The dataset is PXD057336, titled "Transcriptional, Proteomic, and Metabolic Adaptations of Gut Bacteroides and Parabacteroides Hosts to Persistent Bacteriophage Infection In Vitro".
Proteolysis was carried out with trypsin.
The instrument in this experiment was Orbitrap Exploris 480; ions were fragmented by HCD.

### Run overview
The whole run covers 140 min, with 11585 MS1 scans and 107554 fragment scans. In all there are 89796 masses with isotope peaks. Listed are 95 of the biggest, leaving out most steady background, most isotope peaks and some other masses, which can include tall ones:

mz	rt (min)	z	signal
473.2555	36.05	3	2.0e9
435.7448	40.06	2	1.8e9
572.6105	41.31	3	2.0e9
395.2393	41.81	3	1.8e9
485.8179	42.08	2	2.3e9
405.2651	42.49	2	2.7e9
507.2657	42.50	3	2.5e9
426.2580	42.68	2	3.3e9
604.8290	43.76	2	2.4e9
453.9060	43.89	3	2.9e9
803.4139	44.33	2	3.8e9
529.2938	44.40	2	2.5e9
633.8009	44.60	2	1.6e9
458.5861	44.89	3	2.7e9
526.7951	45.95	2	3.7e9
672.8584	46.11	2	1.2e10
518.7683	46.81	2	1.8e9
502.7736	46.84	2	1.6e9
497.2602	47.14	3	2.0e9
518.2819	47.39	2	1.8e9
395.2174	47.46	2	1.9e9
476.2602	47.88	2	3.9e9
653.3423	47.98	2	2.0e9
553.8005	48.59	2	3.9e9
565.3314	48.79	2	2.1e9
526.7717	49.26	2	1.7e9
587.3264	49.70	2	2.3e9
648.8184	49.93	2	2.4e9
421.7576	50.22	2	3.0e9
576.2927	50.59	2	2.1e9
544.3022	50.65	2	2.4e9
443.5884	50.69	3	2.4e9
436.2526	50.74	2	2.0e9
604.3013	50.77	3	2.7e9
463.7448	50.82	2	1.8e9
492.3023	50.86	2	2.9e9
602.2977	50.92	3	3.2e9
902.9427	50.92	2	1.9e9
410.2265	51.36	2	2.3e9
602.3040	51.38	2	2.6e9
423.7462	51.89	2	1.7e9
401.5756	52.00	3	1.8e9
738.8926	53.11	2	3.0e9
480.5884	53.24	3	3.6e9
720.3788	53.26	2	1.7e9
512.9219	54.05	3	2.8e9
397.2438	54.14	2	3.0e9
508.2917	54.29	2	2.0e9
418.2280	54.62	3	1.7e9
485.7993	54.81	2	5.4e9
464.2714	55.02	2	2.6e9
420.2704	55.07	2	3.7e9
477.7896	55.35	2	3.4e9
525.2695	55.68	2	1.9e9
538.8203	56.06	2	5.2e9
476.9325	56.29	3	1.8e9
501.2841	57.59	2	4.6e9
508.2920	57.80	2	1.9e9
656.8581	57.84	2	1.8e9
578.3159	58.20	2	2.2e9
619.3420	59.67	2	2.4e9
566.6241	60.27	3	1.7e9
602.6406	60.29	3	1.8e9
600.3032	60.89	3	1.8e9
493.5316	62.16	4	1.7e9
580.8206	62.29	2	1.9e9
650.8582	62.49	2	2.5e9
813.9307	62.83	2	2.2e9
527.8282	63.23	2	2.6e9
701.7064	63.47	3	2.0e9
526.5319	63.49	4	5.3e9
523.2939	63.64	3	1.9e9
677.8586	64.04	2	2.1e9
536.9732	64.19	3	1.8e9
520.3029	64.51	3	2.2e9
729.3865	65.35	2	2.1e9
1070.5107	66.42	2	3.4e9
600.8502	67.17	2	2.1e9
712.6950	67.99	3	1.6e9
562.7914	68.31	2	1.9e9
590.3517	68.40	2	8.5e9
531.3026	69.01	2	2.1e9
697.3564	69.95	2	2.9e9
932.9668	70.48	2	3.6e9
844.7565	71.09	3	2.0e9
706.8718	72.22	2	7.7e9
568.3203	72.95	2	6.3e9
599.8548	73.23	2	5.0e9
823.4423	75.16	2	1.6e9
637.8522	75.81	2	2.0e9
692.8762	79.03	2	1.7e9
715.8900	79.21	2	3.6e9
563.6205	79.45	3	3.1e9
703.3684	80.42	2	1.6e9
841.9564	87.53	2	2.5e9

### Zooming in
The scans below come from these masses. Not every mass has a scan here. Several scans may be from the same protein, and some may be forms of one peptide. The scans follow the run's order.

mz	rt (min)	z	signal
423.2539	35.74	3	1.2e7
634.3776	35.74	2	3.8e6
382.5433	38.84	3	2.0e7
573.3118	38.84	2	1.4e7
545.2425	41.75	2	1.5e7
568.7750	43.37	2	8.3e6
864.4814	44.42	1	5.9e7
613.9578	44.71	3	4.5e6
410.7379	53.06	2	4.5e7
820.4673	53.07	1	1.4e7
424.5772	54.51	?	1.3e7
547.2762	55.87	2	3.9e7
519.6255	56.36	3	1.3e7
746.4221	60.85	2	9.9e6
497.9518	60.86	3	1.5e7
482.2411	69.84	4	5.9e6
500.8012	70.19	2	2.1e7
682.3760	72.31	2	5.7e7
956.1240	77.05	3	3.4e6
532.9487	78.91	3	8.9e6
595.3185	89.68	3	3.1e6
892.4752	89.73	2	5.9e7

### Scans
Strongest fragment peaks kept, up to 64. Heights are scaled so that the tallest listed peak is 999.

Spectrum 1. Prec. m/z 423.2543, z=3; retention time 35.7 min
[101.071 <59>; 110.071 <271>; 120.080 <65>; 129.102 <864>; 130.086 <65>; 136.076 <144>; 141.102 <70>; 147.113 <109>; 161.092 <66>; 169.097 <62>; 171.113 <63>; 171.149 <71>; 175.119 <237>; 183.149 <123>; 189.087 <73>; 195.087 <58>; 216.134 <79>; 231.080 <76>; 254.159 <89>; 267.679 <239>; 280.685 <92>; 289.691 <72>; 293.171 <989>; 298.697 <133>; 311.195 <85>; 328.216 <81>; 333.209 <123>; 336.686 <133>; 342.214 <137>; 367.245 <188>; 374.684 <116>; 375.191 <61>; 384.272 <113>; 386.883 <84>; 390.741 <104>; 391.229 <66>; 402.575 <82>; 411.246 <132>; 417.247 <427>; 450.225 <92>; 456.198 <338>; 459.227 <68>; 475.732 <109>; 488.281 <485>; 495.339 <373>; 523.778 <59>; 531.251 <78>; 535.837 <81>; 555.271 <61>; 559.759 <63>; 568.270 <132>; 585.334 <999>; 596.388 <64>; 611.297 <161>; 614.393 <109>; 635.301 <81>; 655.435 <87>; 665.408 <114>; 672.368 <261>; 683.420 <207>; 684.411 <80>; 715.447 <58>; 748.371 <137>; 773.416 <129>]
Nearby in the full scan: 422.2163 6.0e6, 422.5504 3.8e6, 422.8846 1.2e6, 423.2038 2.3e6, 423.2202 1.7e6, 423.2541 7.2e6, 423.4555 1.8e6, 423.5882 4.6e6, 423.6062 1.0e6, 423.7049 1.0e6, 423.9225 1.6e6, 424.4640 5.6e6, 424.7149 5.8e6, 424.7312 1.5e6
Leading candidate: RPLKTSPALER
Certainty: firm, 99%
Not ruled out: none found
From: Histidine ammonia-lyase (hutH, A0A415AEK8, Bacteroides intestinalis)
Peaks accounted for: 141.10 int. PA-CO; 161.09 int. TS-CO; 169.10 int. PA; 175.12 y1; 189.09 int. TS; 254.16 b2; 289.69 b5-H2O²⁺; 293.17 y5²⁺; 298.70 b5²⁺; 333.21 b6-H2O²⁺; 336.69 y6²⁺; 342.21 b6²⁺; 367.25 b3; 390.74 b7²⁺; 417.25 y3; 488.28 y4; 495.34 b4; 585.33 y5; 596.39 b5; 665.41 b6-H2O; 672.37 y6; 683.42 b6; 773.42 y7

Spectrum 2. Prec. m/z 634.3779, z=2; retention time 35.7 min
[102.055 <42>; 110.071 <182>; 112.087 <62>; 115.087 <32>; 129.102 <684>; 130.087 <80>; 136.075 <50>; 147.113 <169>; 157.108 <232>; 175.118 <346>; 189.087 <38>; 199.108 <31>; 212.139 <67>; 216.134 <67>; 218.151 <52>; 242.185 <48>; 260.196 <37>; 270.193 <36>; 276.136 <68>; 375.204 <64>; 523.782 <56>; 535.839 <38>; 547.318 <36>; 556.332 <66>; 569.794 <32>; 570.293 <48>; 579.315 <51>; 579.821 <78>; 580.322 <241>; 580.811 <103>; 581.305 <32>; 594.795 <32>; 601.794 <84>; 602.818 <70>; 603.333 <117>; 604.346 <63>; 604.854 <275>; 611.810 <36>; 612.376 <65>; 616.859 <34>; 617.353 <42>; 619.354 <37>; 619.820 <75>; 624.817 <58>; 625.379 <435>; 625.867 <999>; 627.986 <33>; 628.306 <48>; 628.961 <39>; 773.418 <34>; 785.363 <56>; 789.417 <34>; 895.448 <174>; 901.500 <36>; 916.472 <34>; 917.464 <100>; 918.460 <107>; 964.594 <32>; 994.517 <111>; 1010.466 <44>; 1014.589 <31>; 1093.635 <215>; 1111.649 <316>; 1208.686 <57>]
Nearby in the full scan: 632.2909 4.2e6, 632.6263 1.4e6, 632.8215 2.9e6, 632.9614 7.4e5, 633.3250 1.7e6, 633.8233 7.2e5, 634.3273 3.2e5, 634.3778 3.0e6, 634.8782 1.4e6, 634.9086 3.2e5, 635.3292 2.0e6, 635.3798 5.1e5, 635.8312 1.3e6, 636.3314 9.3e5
Leading candidate: RPLKTSPALER
Certainty: firm, 99%
Not ruled out: none found
From: Histidine ammonia-lyase (hutH, A0A415AEK8, Bacteroides intestinalis)
Peaks accounted for: 102.06 imm. E; 112.09 imm. R-NH3; 157.11 y1-H2O; 175.12 y1; 547.32 b10²⁺; 556.33 y10²⁺; 625.38 p-H2O²⁺; 625.87 p-NH3²⁺; 773.42 y7; 901.50 y8; 964.59 b9; 1014.59 y9; 1093.64 b10; 1111.65 y10
Likely co-fragmented peptide: M[Oxidation]KVYQTNEIK (2+), giving 147.11 y1; 260.20 y2; 276.14 b2; 375.20 b3; 895.45 y7; 994.52 y8; 1010.47 b8

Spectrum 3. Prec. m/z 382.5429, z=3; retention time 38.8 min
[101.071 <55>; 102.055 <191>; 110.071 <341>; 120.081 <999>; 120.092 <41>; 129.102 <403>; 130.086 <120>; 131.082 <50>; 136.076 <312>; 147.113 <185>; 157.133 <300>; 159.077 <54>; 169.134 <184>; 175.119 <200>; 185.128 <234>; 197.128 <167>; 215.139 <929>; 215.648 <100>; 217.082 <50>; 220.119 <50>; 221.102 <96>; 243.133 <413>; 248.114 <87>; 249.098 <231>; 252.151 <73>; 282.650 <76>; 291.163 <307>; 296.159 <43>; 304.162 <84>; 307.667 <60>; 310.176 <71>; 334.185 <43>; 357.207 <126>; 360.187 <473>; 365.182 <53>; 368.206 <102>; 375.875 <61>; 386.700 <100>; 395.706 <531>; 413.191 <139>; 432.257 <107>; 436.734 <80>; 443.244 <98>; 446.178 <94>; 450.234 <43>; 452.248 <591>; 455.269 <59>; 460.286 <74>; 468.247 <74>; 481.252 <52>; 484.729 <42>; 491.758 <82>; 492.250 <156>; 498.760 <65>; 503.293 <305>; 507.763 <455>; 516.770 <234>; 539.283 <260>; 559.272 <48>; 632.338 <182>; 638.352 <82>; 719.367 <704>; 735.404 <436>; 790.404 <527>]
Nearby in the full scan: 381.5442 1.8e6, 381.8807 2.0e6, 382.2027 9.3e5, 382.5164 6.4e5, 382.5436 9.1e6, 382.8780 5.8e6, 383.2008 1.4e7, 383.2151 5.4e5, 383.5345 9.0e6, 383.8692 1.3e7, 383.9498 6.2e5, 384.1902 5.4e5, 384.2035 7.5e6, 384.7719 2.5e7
Leading candidate: LELASEAKER
Certainty: firm, 99%
Not ruled out: none found
From: Histidine ammonia-lyase (hutH, A0A415AEK8, Bacteroides intestinalis)
Peaks accounted for: 102.06 imm. E; 131.08 int. AS-CO; 157.13 int. LA-CO; 159.08 int. AS; 175.12 y1; 185.13 int. LA; 215.14 a2; 217.08 int. SE; 243.13 b2; 252.15 y4²⁺; 304.16 y2; 307.67 y5-H2O²⁺; 360.19 y6²⁺; 386.70 y7-H2O²⁺; 395.71 y7²⁺; 432.26 y3; 443.24 y8-H2O²⁺; 452.25 y8²⁺; 503.29 y4; 507.76 y9-H2O²⁺; 516.77 y9²⁺; 632.34 y5; 719.37 y6; 790.40 y7
Likely co-fragmented peptide: FQHPVAGTYK (3+), giving 147.11 y1; 310.18 y2; 413.19 b3; 468.25 y4; 539.28 y5; 638.35 y6; 735.40 y7

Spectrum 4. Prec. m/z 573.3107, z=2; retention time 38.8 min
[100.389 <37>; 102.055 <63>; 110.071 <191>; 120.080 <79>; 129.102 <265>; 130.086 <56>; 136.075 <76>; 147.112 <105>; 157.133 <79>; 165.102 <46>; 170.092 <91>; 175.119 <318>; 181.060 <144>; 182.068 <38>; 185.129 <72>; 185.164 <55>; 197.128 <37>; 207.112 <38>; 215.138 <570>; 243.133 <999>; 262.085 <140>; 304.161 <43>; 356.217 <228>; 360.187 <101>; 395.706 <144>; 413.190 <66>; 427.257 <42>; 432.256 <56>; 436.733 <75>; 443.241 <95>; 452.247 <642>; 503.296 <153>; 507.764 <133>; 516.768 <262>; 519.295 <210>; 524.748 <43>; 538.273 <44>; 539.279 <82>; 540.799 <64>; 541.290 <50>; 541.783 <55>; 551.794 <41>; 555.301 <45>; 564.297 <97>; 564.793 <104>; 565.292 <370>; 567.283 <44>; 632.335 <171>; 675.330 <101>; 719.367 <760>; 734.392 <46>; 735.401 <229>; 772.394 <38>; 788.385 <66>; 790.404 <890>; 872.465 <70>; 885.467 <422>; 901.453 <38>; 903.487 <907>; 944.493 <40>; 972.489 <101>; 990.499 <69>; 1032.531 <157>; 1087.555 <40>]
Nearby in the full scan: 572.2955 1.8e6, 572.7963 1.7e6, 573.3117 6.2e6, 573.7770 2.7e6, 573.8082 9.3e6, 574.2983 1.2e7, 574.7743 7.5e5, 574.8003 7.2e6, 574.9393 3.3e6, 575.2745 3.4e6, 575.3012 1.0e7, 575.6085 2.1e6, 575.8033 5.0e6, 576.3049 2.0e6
Same neutral mass as scan 3, at another charge and at about the same time. The peaks in common include scan 3's y4, y5, y6, y6²⁺, y7, y7²⁺, y8²⁺ and y9²⁺.
Leading candidate: LELASEAKER
Certainty: firm, 99%
Not ruled out: none found
From: Histidine ammonia-lyase (hutH, A0A415AEK8, Bacteroides intestinalis)
Peaks accounted for: 102.06 imm. E; 157.13 int. LA-CO; 175.12 y1; 185.13 int. LA; 215.14 a2; 243.13 b2; 304.16 y2; 356.22 b3; 360.19 y6²⁺; 395.71 y7²⁺; 427.26 b4; 432.26 y3; 443.24 y8-H2O²⁺; 452.25 y8²⁺; 503.30 y4; 507.76 y9-H2O²⁺; 516.77 y9²⁺; 564.79 p-NH3²⁺; 632.34 y5; 719.37 y6; 772.39 y7-H2O; 790.40 y7; 903.49 y8; 1032.53 y9
Likely co-fragmented peptide: FQHPVAGTYK (2+), giving 147.11 y1; 413.19 b3; 539.28 y5; 735.40 y7; 872.47 y8

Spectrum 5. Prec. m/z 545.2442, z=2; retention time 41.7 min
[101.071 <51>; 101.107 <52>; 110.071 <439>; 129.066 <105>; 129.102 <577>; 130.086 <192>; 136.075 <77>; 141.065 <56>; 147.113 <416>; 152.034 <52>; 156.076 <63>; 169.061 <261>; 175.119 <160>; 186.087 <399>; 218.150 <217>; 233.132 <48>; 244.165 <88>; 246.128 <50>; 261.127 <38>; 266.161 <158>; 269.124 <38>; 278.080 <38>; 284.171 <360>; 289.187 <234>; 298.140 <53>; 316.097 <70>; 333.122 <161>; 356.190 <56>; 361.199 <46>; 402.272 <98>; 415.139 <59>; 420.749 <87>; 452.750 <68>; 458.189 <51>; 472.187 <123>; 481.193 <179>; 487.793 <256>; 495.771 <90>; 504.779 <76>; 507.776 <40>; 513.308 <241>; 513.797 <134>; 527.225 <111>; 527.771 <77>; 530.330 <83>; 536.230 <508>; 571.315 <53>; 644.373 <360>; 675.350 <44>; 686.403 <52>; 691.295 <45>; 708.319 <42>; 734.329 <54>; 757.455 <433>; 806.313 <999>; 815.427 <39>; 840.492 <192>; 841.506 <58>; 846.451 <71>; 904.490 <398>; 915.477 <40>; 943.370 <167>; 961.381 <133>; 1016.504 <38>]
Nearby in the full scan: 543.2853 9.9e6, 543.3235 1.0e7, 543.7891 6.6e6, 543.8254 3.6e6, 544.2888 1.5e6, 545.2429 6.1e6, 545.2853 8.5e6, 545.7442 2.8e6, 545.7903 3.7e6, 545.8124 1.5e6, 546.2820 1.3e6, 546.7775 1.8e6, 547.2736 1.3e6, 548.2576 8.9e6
Leading candidate: C[Pyro-carbamidomethyl]RDYLDHK
Certainty: tentative, 45%
Not ruled out: none found
From: Histidine ammonia-lyase (hutH, A0A415AEK8, Bacteroides intestinalis), if the peptide is right
Peaks accounted for: 101.11 imm. K; 110.07 imm. H; 129.10 y1-H2O; 130.09 y1-NH3; 136.08 imm. Y; 147.11 y1; 266.16 y2-H2O; 284.17 y2; 415.14 b3; 472.19 b7²⁺; 675.35 y5; 806.31 b6; 943.37 b7

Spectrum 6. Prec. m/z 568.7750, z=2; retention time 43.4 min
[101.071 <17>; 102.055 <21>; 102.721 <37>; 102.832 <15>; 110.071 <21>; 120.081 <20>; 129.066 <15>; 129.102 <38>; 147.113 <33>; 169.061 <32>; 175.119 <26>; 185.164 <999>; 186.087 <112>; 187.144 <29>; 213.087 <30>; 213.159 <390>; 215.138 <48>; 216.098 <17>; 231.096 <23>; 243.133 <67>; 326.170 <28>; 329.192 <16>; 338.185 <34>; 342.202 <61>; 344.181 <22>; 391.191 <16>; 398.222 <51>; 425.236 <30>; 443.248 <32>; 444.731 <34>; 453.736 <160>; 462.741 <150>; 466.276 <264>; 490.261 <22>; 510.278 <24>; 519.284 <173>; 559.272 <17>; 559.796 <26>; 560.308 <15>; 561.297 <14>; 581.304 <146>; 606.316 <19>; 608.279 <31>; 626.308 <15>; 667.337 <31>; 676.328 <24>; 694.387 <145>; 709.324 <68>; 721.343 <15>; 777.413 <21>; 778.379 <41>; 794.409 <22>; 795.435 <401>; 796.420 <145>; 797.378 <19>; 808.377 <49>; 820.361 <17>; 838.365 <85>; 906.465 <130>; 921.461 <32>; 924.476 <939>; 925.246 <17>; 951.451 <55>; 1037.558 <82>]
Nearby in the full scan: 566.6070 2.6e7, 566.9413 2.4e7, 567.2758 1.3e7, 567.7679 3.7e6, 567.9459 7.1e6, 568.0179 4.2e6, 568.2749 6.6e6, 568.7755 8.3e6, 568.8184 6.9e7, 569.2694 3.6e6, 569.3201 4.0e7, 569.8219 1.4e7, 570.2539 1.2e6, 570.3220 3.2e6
Leading candidate: GQIETGDNFR
Certainty: good, 90%
Not ruled out: none found
From: Histidine ammonia-lyase (hutH, A0A415AEK8, Bacteroides intestinalis)
Peaks accounted for: 101.07 imm. Q; 102.06 imm. E; 120.08 imm. F; 169.06 b2-NH3; 175.12 y1; 186.09 b2; 608.28 y5; 709.32 y6; 820.36 y7-H2O; 838.37 y7; 951.45 y8
Likely co-fragmented peptide: VIETIDYRK (2+), giving 147.11 y1; 213.16 b2; 342.20 b3; 443.25 b4; 466.28 y3; 581.30 y4; 694.39 y5; 795.44 y6; 924.48 y7; 1037.56 y8

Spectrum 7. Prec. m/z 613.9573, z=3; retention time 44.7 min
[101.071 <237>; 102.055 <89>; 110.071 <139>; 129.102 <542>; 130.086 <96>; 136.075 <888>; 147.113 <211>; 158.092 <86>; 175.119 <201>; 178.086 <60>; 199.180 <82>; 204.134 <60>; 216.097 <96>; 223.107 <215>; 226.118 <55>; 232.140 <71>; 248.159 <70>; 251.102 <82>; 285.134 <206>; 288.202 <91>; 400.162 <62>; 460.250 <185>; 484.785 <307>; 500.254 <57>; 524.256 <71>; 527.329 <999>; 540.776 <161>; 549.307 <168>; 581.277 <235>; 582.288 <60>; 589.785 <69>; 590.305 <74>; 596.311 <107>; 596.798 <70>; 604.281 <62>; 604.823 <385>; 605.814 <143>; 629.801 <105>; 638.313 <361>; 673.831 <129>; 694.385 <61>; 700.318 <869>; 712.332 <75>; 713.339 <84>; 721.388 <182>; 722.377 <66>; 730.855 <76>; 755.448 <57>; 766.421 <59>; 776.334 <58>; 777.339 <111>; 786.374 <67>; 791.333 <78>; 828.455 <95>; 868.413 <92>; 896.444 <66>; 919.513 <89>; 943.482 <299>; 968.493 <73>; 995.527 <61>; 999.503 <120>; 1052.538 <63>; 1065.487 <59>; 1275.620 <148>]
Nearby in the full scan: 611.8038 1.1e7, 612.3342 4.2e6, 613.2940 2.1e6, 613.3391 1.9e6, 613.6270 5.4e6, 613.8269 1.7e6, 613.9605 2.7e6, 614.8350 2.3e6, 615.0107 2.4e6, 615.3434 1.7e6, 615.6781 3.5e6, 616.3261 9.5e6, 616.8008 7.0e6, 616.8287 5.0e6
Leading candidate: no reliable match

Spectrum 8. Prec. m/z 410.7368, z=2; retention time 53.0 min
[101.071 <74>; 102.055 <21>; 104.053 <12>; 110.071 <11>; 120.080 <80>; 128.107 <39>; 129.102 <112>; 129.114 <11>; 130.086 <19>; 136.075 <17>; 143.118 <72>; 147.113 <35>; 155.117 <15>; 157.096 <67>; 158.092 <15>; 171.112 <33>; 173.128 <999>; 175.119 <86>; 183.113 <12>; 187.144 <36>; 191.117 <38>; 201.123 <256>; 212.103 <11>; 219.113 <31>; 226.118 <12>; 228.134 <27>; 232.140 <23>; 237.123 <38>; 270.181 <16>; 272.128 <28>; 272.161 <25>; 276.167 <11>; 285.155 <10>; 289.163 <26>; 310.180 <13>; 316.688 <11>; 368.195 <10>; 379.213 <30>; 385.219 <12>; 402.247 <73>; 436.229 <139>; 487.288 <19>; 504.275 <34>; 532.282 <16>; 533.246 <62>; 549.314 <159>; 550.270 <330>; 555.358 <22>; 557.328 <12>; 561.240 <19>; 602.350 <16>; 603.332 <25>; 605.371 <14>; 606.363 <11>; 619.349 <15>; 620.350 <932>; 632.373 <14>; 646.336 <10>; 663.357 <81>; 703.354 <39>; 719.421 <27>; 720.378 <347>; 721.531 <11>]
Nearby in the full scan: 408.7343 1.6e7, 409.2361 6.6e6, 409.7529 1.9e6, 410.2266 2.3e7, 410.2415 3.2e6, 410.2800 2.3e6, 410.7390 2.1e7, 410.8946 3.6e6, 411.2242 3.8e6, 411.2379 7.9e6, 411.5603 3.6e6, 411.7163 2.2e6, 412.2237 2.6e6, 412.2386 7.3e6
Leading candidate: TVAFLNR
Certainty: firm, 99%
Not ruled out: none found
From: Histidine ammonia-lyase (hutH, A0A415AEK8, Bacteroides intestinalis)
Peaks accounted for: 120.08 imm. F; 129.11 imm. R; 143.12 int. VA-CO; 158.09 y1-NH3; 171.11 int. VA; 173.13 a2; 175.12 y1; 183.11 b2-H2O; 191.12 int. AF-CO; 201.12 b2; 219.11 int. AF; 228.13 int. LN; 272.16 b3; 289.16 y2; 385.22 y3-NH3; 402.25 y3; 532.28 y4-NH3; 549.31 y4; 603.33 y5-NH3; 620.35 y5; 719.42 y6
Likely co-fragmented peptide: VGINGFGR (2+), giving 157.10 b2; 232.14 y2; 270.18 b3; 436.23 y4; 550.27 y5; 663.36 y6; 720.38 y7

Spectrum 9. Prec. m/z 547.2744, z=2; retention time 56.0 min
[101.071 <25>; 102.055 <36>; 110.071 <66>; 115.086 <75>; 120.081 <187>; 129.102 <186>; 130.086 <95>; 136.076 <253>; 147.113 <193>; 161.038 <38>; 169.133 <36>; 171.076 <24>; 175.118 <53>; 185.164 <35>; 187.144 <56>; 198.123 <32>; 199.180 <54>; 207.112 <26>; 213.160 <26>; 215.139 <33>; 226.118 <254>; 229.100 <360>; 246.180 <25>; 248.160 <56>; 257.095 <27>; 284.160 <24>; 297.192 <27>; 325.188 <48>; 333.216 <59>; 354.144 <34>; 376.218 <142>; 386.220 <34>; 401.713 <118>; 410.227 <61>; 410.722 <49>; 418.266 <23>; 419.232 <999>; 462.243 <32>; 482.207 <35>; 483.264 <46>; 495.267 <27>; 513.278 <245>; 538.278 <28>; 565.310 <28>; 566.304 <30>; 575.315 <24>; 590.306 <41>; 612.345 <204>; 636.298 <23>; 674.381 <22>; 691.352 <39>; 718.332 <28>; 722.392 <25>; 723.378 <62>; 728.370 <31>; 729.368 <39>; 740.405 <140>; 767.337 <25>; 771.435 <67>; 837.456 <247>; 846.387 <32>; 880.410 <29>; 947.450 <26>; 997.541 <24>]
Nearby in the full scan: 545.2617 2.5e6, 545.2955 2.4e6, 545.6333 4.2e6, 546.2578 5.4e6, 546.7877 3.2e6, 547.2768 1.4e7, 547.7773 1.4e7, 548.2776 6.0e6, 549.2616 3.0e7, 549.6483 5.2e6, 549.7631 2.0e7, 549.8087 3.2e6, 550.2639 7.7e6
Leading candidate: C[Pyro-carbamidomethyl]IPQVHGATK
Certainty: fair, 75%
Not ruled out: none found
From: Histidine ammonia-lyase (hutH, A0A415AEK8, Bacteroides intestinalis), if the peptide is right
Peaks accounted for: 101.07 imm. Q; 110.07 imm. H; 129.10 y1-H2O; 130.09 y1-NH3; 147.11 y1; 198.12 int. PQ-CO; 226.12 int. PQ; 229.10 a2; 248.16 y2; 257.10 b2; 325.19 int. PQV; 354.14 b3; 376.22 y4; 410.23 y8-H2O²⁺; 410.72 y8-NH3²⁺; 419.23 y8²⁺; 462.24 int. PQVH; 482.21 b4; 495.27 y5-H2O; 513.28 y5; 590.31 int. PQVHGA; 612.35 y6; 718.33 b6; 722.39 y7-H2O; 723.38 y7-NH3; 740.41 y7; 837.46 y8; 846.39 b8

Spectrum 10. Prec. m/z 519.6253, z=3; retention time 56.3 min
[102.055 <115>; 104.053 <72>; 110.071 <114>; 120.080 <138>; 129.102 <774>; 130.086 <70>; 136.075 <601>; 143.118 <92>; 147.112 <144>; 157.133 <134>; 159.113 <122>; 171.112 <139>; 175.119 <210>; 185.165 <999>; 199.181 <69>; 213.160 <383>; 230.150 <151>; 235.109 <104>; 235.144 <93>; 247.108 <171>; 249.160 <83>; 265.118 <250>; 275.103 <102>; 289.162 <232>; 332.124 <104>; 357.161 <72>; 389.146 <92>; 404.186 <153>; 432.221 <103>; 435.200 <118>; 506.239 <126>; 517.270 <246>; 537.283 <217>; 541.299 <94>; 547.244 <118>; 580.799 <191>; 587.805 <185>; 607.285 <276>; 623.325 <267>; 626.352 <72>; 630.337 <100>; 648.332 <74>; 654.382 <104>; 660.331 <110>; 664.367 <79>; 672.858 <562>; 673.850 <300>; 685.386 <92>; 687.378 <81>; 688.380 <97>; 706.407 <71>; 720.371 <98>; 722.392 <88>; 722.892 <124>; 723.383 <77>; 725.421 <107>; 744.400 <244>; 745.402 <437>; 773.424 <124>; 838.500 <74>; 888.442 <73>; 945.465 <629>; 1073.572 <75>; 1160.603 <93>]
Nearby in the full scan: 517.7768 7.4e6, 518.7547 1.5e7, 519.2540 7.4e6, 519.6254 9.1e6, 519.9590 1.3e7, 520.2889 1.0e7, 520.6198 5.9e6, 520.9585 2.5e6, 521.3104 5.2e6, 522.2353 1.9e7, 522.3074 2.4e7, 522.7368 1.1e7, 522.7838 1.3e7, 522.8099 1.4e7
Leading candidate: LVVATKGDLLDQER
Certainty: firm, 99%
Not ruled out: none found
From: Haloacid dehalogenase-like hydrolase (HMPREF2531_01792, A0A139LJW0, Bacteroides intestinalis)
Peaks accounted for: 102.06 imm. E; 175.12 y1; 185.17 a2; 213.16 b2; 432.22 y3; 537.28 y9²⁺; 547.24 y4; 587.81 y10²⁺; 623.33 y11²⁺; 660.33 y5; 672.86 y12²⁺; 722.39 y13²⁺; 722.89 y13²⁺ 13C; 888.44 y7; 945.47 y8
Likely co-fragmented peptide: ALPKDTVILTAGC[Carbamidomethyl]AK (3+), giving 147.11 y1; 435.20 y4; 506.24 y5; 607.29 y6; 626.35 b6; 720.37 y7; 725.42 b7; 838.50 b8

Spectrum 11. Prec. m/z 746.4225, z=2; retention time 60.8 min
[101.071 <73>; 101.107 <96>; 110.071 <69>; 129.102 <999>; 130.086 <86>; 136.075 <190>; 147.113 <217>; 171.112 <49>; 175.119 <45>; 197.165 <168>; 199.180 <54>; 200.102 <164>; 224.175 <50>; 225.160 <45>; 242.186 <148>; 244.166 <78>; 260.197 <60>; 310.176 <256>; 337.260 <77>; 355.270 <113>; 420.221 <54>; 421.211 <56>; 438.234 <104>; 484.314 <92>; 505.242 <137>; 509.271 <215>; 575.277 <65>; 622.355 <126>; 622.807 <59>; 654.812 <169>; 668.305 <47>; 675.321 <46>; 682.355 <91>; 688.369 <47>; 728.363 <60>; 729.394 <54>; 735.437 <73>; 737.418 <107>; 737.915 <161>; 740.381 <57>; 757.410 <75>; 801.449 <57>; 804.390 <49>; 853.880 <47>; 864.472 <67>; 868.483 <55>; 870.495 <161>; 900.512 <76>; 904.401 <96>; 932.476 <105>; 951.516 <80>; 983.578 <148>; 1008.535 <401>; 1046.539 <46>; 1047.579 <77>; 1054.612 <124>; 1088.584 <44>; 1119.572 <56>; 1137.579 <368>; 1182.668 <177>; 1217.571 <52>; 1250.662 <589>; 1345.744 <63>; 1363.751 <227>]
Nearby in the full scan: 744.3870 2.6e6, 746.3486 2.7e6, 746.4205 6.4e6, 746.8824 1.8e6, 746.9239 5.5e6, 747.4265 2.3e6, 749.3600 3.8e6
Leading candidate: KLLEGSEIIAQYK
Certainty: firm, 99%
Not ruled out: none found
From: Histidine ammonia-lyase (hutH, A0A415AEK8, Bacteroides intestinalis)
Peaks accounted for: 101.07 imm. Q; 101.11 a1; 129.10 y1-H2O; 130.09 y1-NH3; 136.08 imm. Y; 147.11 y1; 200.10 int. AQ; 224.18 b2-H2O; 225.16 b2-NH3; 242.19 b2; 310.18 y2; 337.26 b3-H2O; 355.27 b3; 420.22 y3-H2O; 421.21 y3-NH3; 438.23 y3; 484.31 b4; 509.27 y4; 622.36 y5; 735.44 y6; 737.42 p-H2O²⁺; 737.92 p-NH3²⁺; 740.38 b7-NH3; 757.41 b7; 870.50 b8; 951.52 y8; 983.58 b9; 1008.54 y9; 1054.61 b10; 1119.57 y10-H2O; 1137.58 y10; 1182.67 b11; 1250.66 y11; 1345.74 b12; 1363.75 y12

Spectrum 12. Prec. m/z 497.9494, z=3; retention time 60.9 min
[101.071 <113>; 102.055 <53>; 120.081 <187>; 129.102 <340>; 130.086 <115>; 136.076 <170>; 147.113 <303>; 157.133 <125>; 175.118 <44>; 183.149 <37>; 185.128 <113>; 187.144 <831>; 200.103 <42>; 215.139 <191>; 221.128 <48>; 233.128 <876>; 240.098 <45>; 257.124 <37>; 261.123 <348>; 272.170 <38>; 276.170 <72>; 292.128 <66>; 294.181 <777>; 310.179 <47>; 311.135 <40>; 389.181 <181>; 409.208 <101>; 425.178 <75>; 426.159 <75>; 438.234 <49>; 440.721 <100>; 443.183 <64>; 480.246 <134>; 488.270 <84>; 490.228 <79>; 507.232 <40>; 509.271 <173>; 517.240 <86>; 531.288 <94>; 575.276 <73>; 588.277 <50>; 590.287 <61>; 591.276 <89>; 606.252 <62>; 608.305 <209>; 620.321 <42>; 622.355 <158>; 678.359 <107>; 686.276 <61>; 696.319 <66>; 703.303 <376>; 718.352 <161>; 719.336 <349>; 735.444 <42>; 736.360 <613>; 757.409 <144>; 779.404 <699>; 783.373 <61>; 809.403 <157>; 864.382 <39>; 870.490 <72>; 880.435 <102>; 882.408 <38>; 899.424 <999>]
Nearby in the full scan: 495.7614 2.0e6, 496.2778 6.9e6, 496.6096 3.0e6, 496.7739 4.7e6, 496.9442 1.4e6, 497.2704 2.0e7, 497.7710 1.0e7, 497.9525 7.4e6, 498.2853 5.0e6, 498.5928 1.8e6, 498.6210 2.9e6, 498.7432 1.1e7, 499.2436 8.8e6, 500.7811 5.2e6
The same neutral mass as scan 11, at another charge and at about the same time. The peaks in common include that scan's b7, b8, y1, y2, y3, y4, y5 and y6.
Leading candidate: KLLEGSEIIAQYK
Certainty: good, 90%
Not ruled out: none found
From: Histidine ammonia-lyase (hutH, A0A415AEK8, Bacteroides intestinalis)
Peaks accounted for: 101.07 imm. Q; 102.06 imm. E; 129.10 y1-H2O; 130.09 y1-NH3; 136.08 imm. Y; 147.11 y1; 310.18 y2; 438.23 y3; 509.27 y4; 622.36 y5; 735.44 y6; 757.41 b7; 870.49 b8

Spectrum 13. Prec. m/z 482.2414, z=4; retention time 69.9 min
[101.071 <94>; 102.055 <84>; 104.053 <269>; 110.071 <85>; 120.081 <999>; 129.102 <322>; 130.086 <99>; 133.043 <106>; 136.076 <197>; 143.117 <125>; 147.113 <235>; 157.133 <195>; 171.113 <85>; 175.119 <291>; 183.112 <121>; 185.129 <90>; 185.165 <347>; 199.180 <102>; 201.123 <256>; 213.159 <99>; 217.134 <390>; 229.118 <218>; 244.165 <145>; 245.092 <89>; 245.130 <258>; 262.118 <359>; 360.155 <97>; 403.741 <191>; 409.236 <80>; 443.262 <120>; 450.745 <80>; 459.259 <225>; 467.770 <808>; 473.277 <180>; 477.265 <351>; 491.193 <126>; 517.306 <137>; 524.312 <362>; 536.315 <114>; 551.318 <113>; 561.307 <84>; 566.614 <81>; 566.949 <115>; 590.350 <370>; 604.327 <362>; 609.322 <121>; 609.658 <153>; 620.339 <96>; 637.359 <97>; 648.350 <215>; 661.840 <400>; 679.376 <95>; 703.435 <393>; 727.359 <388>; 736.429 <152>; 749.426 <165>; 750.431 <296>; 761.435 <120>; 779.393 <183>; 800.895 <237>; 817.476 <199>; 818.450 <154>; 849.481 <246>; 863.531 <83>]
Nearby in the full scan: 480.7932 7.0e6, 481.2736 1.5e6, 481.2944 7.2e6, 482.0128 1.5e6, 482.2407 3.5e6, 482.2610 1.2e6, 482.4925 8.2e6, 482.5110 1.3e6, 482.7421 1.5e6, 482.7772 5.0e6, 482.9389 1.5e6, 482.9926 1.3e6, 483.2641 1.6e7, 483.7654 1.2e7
Leading candidate: IDPFMDC[Carbamidomethyl]IQQIRPHR
Certainty: firm, 99%
Not ruled out: none found
From: Histidine ammonia-lyase (hutH, A0A415AEK8, Bacteroides intestinalis)
Peaks accounted for: 101.07 imm. Q; 104.05 imm. M; 110.07 imm. H; 120.08 imm. F; 133.04 imm. C(cam); 175.12 y1; 201.12 a2; 229.12 b2; 360.16 int. DPF; 403.74 y6²⁺; 459.26 y7-NH3²⁺; 467.77 y7²⁺; 491.19 int. DPFM; 524.31 y8²⁺; 566.61 y13³⁺; 566.95 y13³⁺ 13C; 604.33 y9²⁺; 661.84 y10²⁺; 727.36 y11²⁺; 800.90 y12²⁺
Likely co-fragmented peptide: FNLLSVGSK (2+), giving 147.11 y1; 262.12 b2; 477.27 y5; 590.35 y6; 703.44 y7; 817.48 y8

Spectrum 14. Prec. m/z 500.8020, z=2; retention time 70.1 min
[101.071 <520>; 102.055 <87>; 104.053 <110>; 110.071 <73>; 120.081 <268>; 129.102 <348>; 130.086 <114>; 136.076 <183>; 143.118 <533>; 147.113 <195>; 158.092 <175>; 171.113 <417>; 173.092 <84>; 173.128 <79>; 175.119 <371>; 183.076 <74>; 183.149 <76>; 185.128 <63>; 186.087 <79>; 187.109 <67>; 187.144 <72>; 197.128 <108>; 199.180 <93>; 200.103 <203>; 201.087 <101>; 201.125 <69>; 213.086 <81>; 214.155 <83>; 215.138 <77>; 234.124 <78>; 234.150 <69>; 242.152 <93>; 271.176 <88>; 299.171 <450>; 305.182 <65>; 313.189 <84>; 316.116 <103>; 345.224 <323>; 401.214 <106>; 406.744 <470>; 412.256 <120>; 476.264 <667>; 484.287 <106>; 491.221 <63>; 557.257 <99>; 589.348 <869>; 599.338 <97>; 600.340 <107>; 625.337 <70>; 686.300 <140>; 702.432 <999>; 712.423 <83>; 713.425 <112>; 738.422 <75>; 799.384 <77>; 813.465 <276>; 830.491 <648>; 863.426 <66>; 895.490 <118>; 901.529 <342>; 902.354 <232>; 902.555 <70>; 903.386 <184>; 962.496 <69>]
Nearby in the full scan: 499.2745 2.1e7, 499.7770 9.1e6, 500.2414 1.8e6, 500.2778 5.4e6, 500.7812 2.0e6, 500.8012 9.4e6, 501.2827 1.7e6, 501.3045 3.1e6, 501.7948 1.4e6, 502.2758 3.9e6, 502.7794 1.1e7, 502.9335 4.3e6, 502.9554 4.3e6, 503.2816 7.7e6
Leading candidate: VAQLIMGLR
Certainty: firm, 99%
Not ruled out: none found
From: Histidine ammonia-lyase (hutH, A0A415AEK8, Bacteroides intestinalis)
Peaks accounted for: 101.07 imm. Q; 104.05 imm. M; 143.12 a2; 158.09 y1-NH3; 171.11 b2; 175.12 y1; 200.10 int. AQ; 214.16 int. QL-CO; 242.15 int. QL; 271.18 a3; 299.17 b3; 313.19 int. AQL; 345.22 y3; 412.26 b4; 476.26 y4; 589.35 y5; 702.43 y6; 813.47 y7-NH3; 830.49 y7; 901.53 y8

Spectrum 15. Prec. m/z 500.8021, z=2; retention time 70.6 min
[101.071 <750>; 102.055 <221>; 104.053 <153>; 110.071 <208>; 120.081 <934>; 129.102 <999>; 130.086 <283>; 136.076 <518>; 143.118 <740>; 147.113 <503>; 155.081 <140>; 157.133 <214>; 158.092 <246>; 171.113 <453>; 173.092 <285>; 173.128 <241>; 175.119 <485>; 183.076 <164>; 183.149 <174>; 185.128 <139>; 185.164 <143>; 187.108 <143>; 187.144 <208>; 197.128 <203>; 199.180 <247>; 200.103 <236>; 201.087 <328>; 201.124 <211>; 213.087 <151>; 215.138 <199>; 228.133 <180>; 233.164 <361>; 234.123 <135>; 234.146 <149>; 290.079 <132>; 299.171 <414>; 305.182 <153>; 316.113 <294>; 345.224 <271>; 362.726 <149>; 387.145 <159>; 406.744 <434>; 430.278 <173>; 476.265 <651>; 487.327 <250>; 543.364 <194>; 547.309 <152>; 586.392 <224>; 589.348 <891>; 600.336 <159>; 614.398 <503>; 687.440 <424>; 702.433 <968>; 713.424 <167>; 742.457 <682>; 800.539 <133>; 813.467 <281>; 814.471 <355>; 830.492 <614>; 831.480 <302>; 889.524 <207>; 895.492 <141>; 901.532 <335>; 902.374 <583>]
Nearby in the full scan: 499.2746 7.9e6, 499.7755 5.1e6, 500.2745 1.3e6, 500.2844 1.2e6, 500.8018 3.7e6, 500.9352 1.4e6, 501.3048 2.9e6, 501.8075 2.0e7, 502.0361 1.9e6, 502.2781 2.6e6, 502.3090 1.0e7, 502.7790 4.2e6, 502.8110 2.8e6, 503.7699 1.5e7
The same precursor as scan 14 and at about the same time. Shared peaks include scan 14's b3, y1, y3, y4, y5, y6, y7 and y8.
Leading candidate: VAQLIMGLR
Certainty: firm, 99%
Not ruled out: none found
From: Histidine ammonia-lyase (hutH, A0A415AEK8, Bacteroides intestinalis)
Peaks accounted for: 101.07 imm. Q; 104.05 imm. M; 143.12 a2; 158.09 y1-NH3; 171.11 b2; 175.12 y1; 299.17 b3; 345.22 y3; 476.27 y4; 589.35 y5; 702.43 y6; 813.47 y7-NH3; 830.49 y7; 901.53 y8

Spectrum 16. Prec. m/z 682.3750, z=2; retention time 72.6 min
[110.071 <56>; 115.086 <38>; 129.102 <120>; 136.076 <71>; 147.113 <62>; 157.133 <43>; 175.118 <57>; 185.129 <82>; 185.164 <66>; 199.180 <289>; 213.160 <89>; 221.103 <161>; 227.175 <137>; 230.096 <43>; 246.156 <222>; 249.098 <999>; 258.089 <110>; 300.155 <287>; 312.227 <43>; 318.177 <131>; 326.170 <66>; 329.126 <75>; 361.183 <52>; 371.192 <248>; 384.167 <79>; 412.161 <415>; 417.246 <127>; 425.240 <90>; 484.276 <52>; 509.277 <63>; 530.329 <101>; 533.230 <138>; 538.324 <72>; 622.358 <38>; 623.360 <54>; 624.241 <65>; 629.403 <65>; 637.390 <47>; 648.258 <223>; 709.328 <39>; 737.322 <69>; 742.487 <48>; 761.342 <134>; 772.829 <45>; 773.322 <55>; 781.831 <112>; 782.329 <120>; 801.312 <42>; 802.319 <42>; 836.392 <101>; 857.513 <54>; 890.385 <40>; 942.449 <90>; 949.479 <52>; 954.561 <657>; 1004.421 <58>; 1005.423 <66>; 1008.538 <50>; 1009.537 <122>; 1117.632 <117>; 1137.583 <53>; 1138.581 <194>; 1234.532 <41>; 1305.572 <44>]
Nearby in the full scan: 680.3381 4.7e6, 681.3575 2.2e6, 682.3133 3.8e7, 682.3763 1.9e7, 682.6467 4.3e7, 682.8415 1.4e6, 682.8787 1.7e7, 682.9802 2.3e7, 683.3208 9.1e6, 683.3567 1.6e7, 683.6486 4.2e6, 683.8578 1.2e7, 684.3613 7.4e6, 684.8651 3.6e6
Against scan 12, this peptide measures about 128.09 Da lighter. Recurring here: scan 12's y1, y4 and y5.
Leading candidate: LLEGSEIIAQYK
Certainty: good, 90%
Not ruled out: none found
From: Histidine ammonia-lyase (hutH, A0A415AEK8, Bacteroides intestinalis)
Peaks accounted for: 129.10 y1-H2O; 136.08 imm. Y; 147.11 y1; 199.18 a2; 227.18 b2; 509.28 y4; 622.36 y5; 1008.54 y9; 1137.58 y10

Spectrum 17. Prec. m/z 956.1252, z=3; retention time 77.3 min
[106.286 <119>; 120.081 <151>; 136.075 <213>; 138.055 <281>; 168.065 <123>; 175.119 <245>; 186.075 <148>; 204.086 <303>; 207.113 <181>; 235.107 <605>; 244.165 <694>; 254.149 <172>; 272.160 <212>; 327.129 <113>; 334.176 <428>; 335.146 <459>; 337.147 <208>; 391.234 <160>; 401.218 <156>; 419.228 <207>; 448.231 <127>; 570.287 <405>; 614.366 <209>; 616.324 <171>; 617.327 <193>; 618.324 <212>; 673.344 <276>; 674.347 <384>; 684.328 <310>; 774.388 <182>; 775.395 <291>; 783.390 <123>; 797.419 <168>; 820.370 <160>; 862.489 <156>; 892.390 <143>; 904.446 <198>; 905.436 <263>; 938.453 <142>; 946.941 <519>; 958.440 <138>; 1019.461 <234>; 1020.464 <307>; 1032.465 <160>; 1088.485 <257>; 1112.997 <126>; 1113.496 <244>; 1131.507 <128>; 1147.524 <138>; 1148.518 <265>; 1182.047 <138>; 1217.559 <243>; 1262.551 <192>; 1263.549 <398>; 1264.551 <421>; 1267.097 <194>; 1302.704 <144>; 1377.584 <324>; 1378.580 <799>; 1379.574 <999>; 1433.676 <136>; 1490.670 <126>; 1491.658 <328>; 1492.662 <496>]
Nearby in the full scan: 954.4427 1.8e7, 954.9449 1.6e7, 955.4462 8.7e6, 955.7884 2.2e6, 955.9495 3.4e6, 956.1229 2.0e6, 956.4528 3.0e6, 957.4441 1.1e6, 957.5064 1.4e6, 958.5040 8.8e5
Leading candidate: unidentified

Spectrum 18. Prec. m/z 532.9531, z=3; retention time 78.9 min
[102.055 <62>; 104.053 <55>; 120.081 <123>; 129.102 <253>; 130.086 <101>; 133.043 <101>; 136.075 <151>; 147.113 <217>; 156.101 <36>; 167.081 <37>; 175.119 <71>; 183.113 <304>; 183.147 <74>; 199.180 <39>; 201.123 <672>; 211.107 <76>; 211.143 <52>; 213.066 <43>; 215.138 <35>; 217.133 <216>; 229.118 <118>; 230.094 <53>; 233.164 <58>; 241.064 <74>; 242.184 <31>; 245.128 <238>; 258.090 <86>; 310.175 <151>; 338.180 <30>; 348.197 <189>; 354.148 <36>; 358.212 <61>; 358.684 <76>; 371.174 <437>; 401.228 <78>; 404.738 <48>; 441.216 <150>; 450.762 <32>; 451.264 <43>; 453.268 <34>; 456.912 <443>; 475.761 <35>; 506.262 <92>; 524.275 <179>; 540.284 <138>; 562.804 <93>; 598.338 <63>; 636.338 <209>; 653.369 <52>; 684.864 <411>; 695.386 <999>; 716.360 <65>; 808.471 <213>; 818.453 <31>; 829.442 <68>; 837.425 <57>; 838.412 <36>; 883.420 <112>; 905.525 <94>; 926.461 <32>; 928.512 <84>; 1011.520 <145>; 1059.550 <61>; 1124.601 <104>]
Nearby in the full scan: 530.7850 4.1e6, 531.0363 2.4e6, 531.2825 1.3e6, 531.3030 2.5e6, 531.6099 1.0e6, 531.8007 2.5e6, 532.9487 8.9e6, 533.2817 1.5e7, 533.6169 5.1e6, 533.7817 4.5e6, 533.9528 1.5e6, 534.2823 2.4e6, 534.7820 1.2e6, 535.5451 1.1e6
Leading candidate: EVPFIKDDIVMYK
Certainty: good, 90%
Not ruled out: none found
From: Histidine ammonia-lyase (hutH, A0A415AEK8, Bacteroides intestinalis)
Peaks accounted for: 102.06 a1; 104.05 imm. M; 120.08 imm. F; 129.10 y1-H2O; 130.09 y1-NH3; 136.08 imm. Y; 147.11 y1; 201.12 a2; 211.11 b2-H2O; 229.12 b2; 310.18 y2; 358.21 int. PFI; 441.22 y3; 456.91 y11³⁺; 506.26 y8²⁺; 540.28 y4; 562.80 y9²⁺; 636.34 y10²⁺; 653.37 y5; 684.86 y11²⁺; 716.36 int. PFIKDD; 829.44 b7; 883.42 y7; 926.46 b8-H2O; 1011.52 y8; 1124.60 y9
Likely co-fragmented peptide: C[Carbamidomethyl]PLPFLYR (2+), giving 175.12 y1; 258.09 b2; 338.18 y2; 371.17 b3; 451.26 y3; 598.34 y4; 695.39 y5; 808.47 y6; 905.53 y7

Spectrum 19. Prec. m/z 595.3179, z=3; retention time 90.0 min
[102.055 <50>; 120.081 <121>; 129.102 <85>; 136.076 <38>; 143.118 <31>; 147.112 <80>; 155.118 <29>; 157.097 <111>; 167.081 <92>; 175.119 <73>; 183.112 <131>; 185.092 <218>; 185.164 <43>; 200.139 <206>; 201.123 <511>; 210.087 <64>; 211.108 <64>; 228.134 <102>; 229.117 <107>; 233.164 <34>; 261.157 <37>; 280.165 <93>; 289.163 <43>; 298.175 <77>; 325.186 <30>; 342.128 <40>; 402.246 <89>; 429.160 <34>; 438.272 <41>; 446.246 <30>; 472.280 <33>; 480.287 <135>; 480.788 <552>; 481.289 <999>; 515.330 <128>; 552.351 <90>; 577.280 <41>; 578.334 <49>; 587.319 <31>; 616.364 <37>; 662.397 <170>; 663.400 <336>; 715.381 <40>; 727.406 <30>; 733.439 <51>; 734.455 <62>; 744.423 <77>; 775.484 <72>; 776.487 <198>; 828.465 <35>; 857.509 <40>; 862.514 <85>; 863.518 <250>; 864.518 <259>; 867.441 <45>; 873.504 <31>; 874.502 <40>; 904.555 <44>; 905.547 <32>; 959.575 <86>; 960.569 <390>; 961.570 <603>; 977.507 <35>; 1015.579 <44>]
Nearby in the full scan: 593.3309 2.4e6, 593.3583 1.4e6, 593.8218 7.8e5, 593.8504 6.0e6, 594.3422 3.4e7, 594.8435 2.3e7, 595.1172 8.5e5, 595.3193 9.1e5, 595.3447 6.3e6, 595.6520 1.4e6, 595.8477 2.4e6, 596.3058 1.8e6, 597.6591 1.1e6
Leading candidate: NISPDELGTLQENLIK
Certainty: good, 90%
Not ruled out: none found
From: Histidine ammonia-lyase (hutH, A0A415AEK8, Bacteroides intestinalis)
Peaks accounted for: 102.06 imm. E; 129.10 y1-H2O; 147.11 y1; 200.14 a2; 211.11 b2-NH3; 228.13 b2; 616.36 y5; 744.42 y6; 857.51 y7; 1015.58 y9
Likely co-fragmented peptide: EVPSLFLINR (2+), giving 175.12 y1; 229.12 b2; 289.16 y2; 402.25 y3; 515.33 y4; 662.40 y5; 775.48 y6; 862.51 y7

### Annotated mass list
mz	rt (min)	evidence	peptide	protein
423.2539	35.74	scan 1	RPLKTSPALER	hutH
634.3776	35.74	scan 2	RPLKTSPALER	hutH
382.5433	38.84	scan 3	LELASEAKER	hutH
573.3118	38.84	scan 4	LELASEAKER	hutH
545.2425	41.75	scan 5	C[Pyro-carbamidomethyl]RDYLDHK (only a guess)	hutH, if the peptide is right
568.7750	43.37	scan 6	GQIETGDNFR	hutH
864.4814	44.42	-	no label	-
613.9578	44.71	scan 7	no label	-
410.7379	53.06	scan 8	TVAFLNR	hutH
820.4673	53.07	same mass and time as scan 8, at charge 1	TVAFLNR	hutH
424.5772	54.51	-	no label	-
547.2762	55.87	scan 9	C[Pyro-carbamidomethyl]IPQVHGATK (uncertain)	hutH, if the peptide is right
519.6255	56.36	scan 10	LVVATKGDLLDQER	Haloacid dehalogenase-like hydrolase (A0A139LJW0)
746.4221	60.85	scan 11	KLLEGSEIIAQYK	hutH
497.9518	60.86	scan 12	KLLEGSEIIAQYK	hutH
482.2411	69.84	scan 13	IDPFMDC[Carbamidomethyl]IQQIRPHR	hutH
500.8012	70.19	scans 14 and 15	VAQLIMGLR	hutH
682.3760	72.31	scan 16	LLEGSEIIAQYK	hutH
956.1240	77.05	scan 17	no label	-
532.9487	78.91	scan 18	EVPFIKDDIVMYK	hutH
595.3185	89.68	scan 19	NISPDELGTLQENLIK	hutH
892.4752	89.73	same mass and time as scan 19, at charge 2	NISPDELGTLQENLIK	hutH

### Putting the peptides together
- Scans 1, 2, 3, 4, 6, 8, 11, 12, 13, 14, 15, 16, 18 and 19: 10 peptides of Histidine ammonia-lyase (hutH, A0A415AEK8, Bacteroides intestinalis). These scans cover residues 27-36, 69-84, 236-273, 356-364, 452-462, 470-482 and 487-493 of its 498 residues. Scans 5 and 9 may belong here too.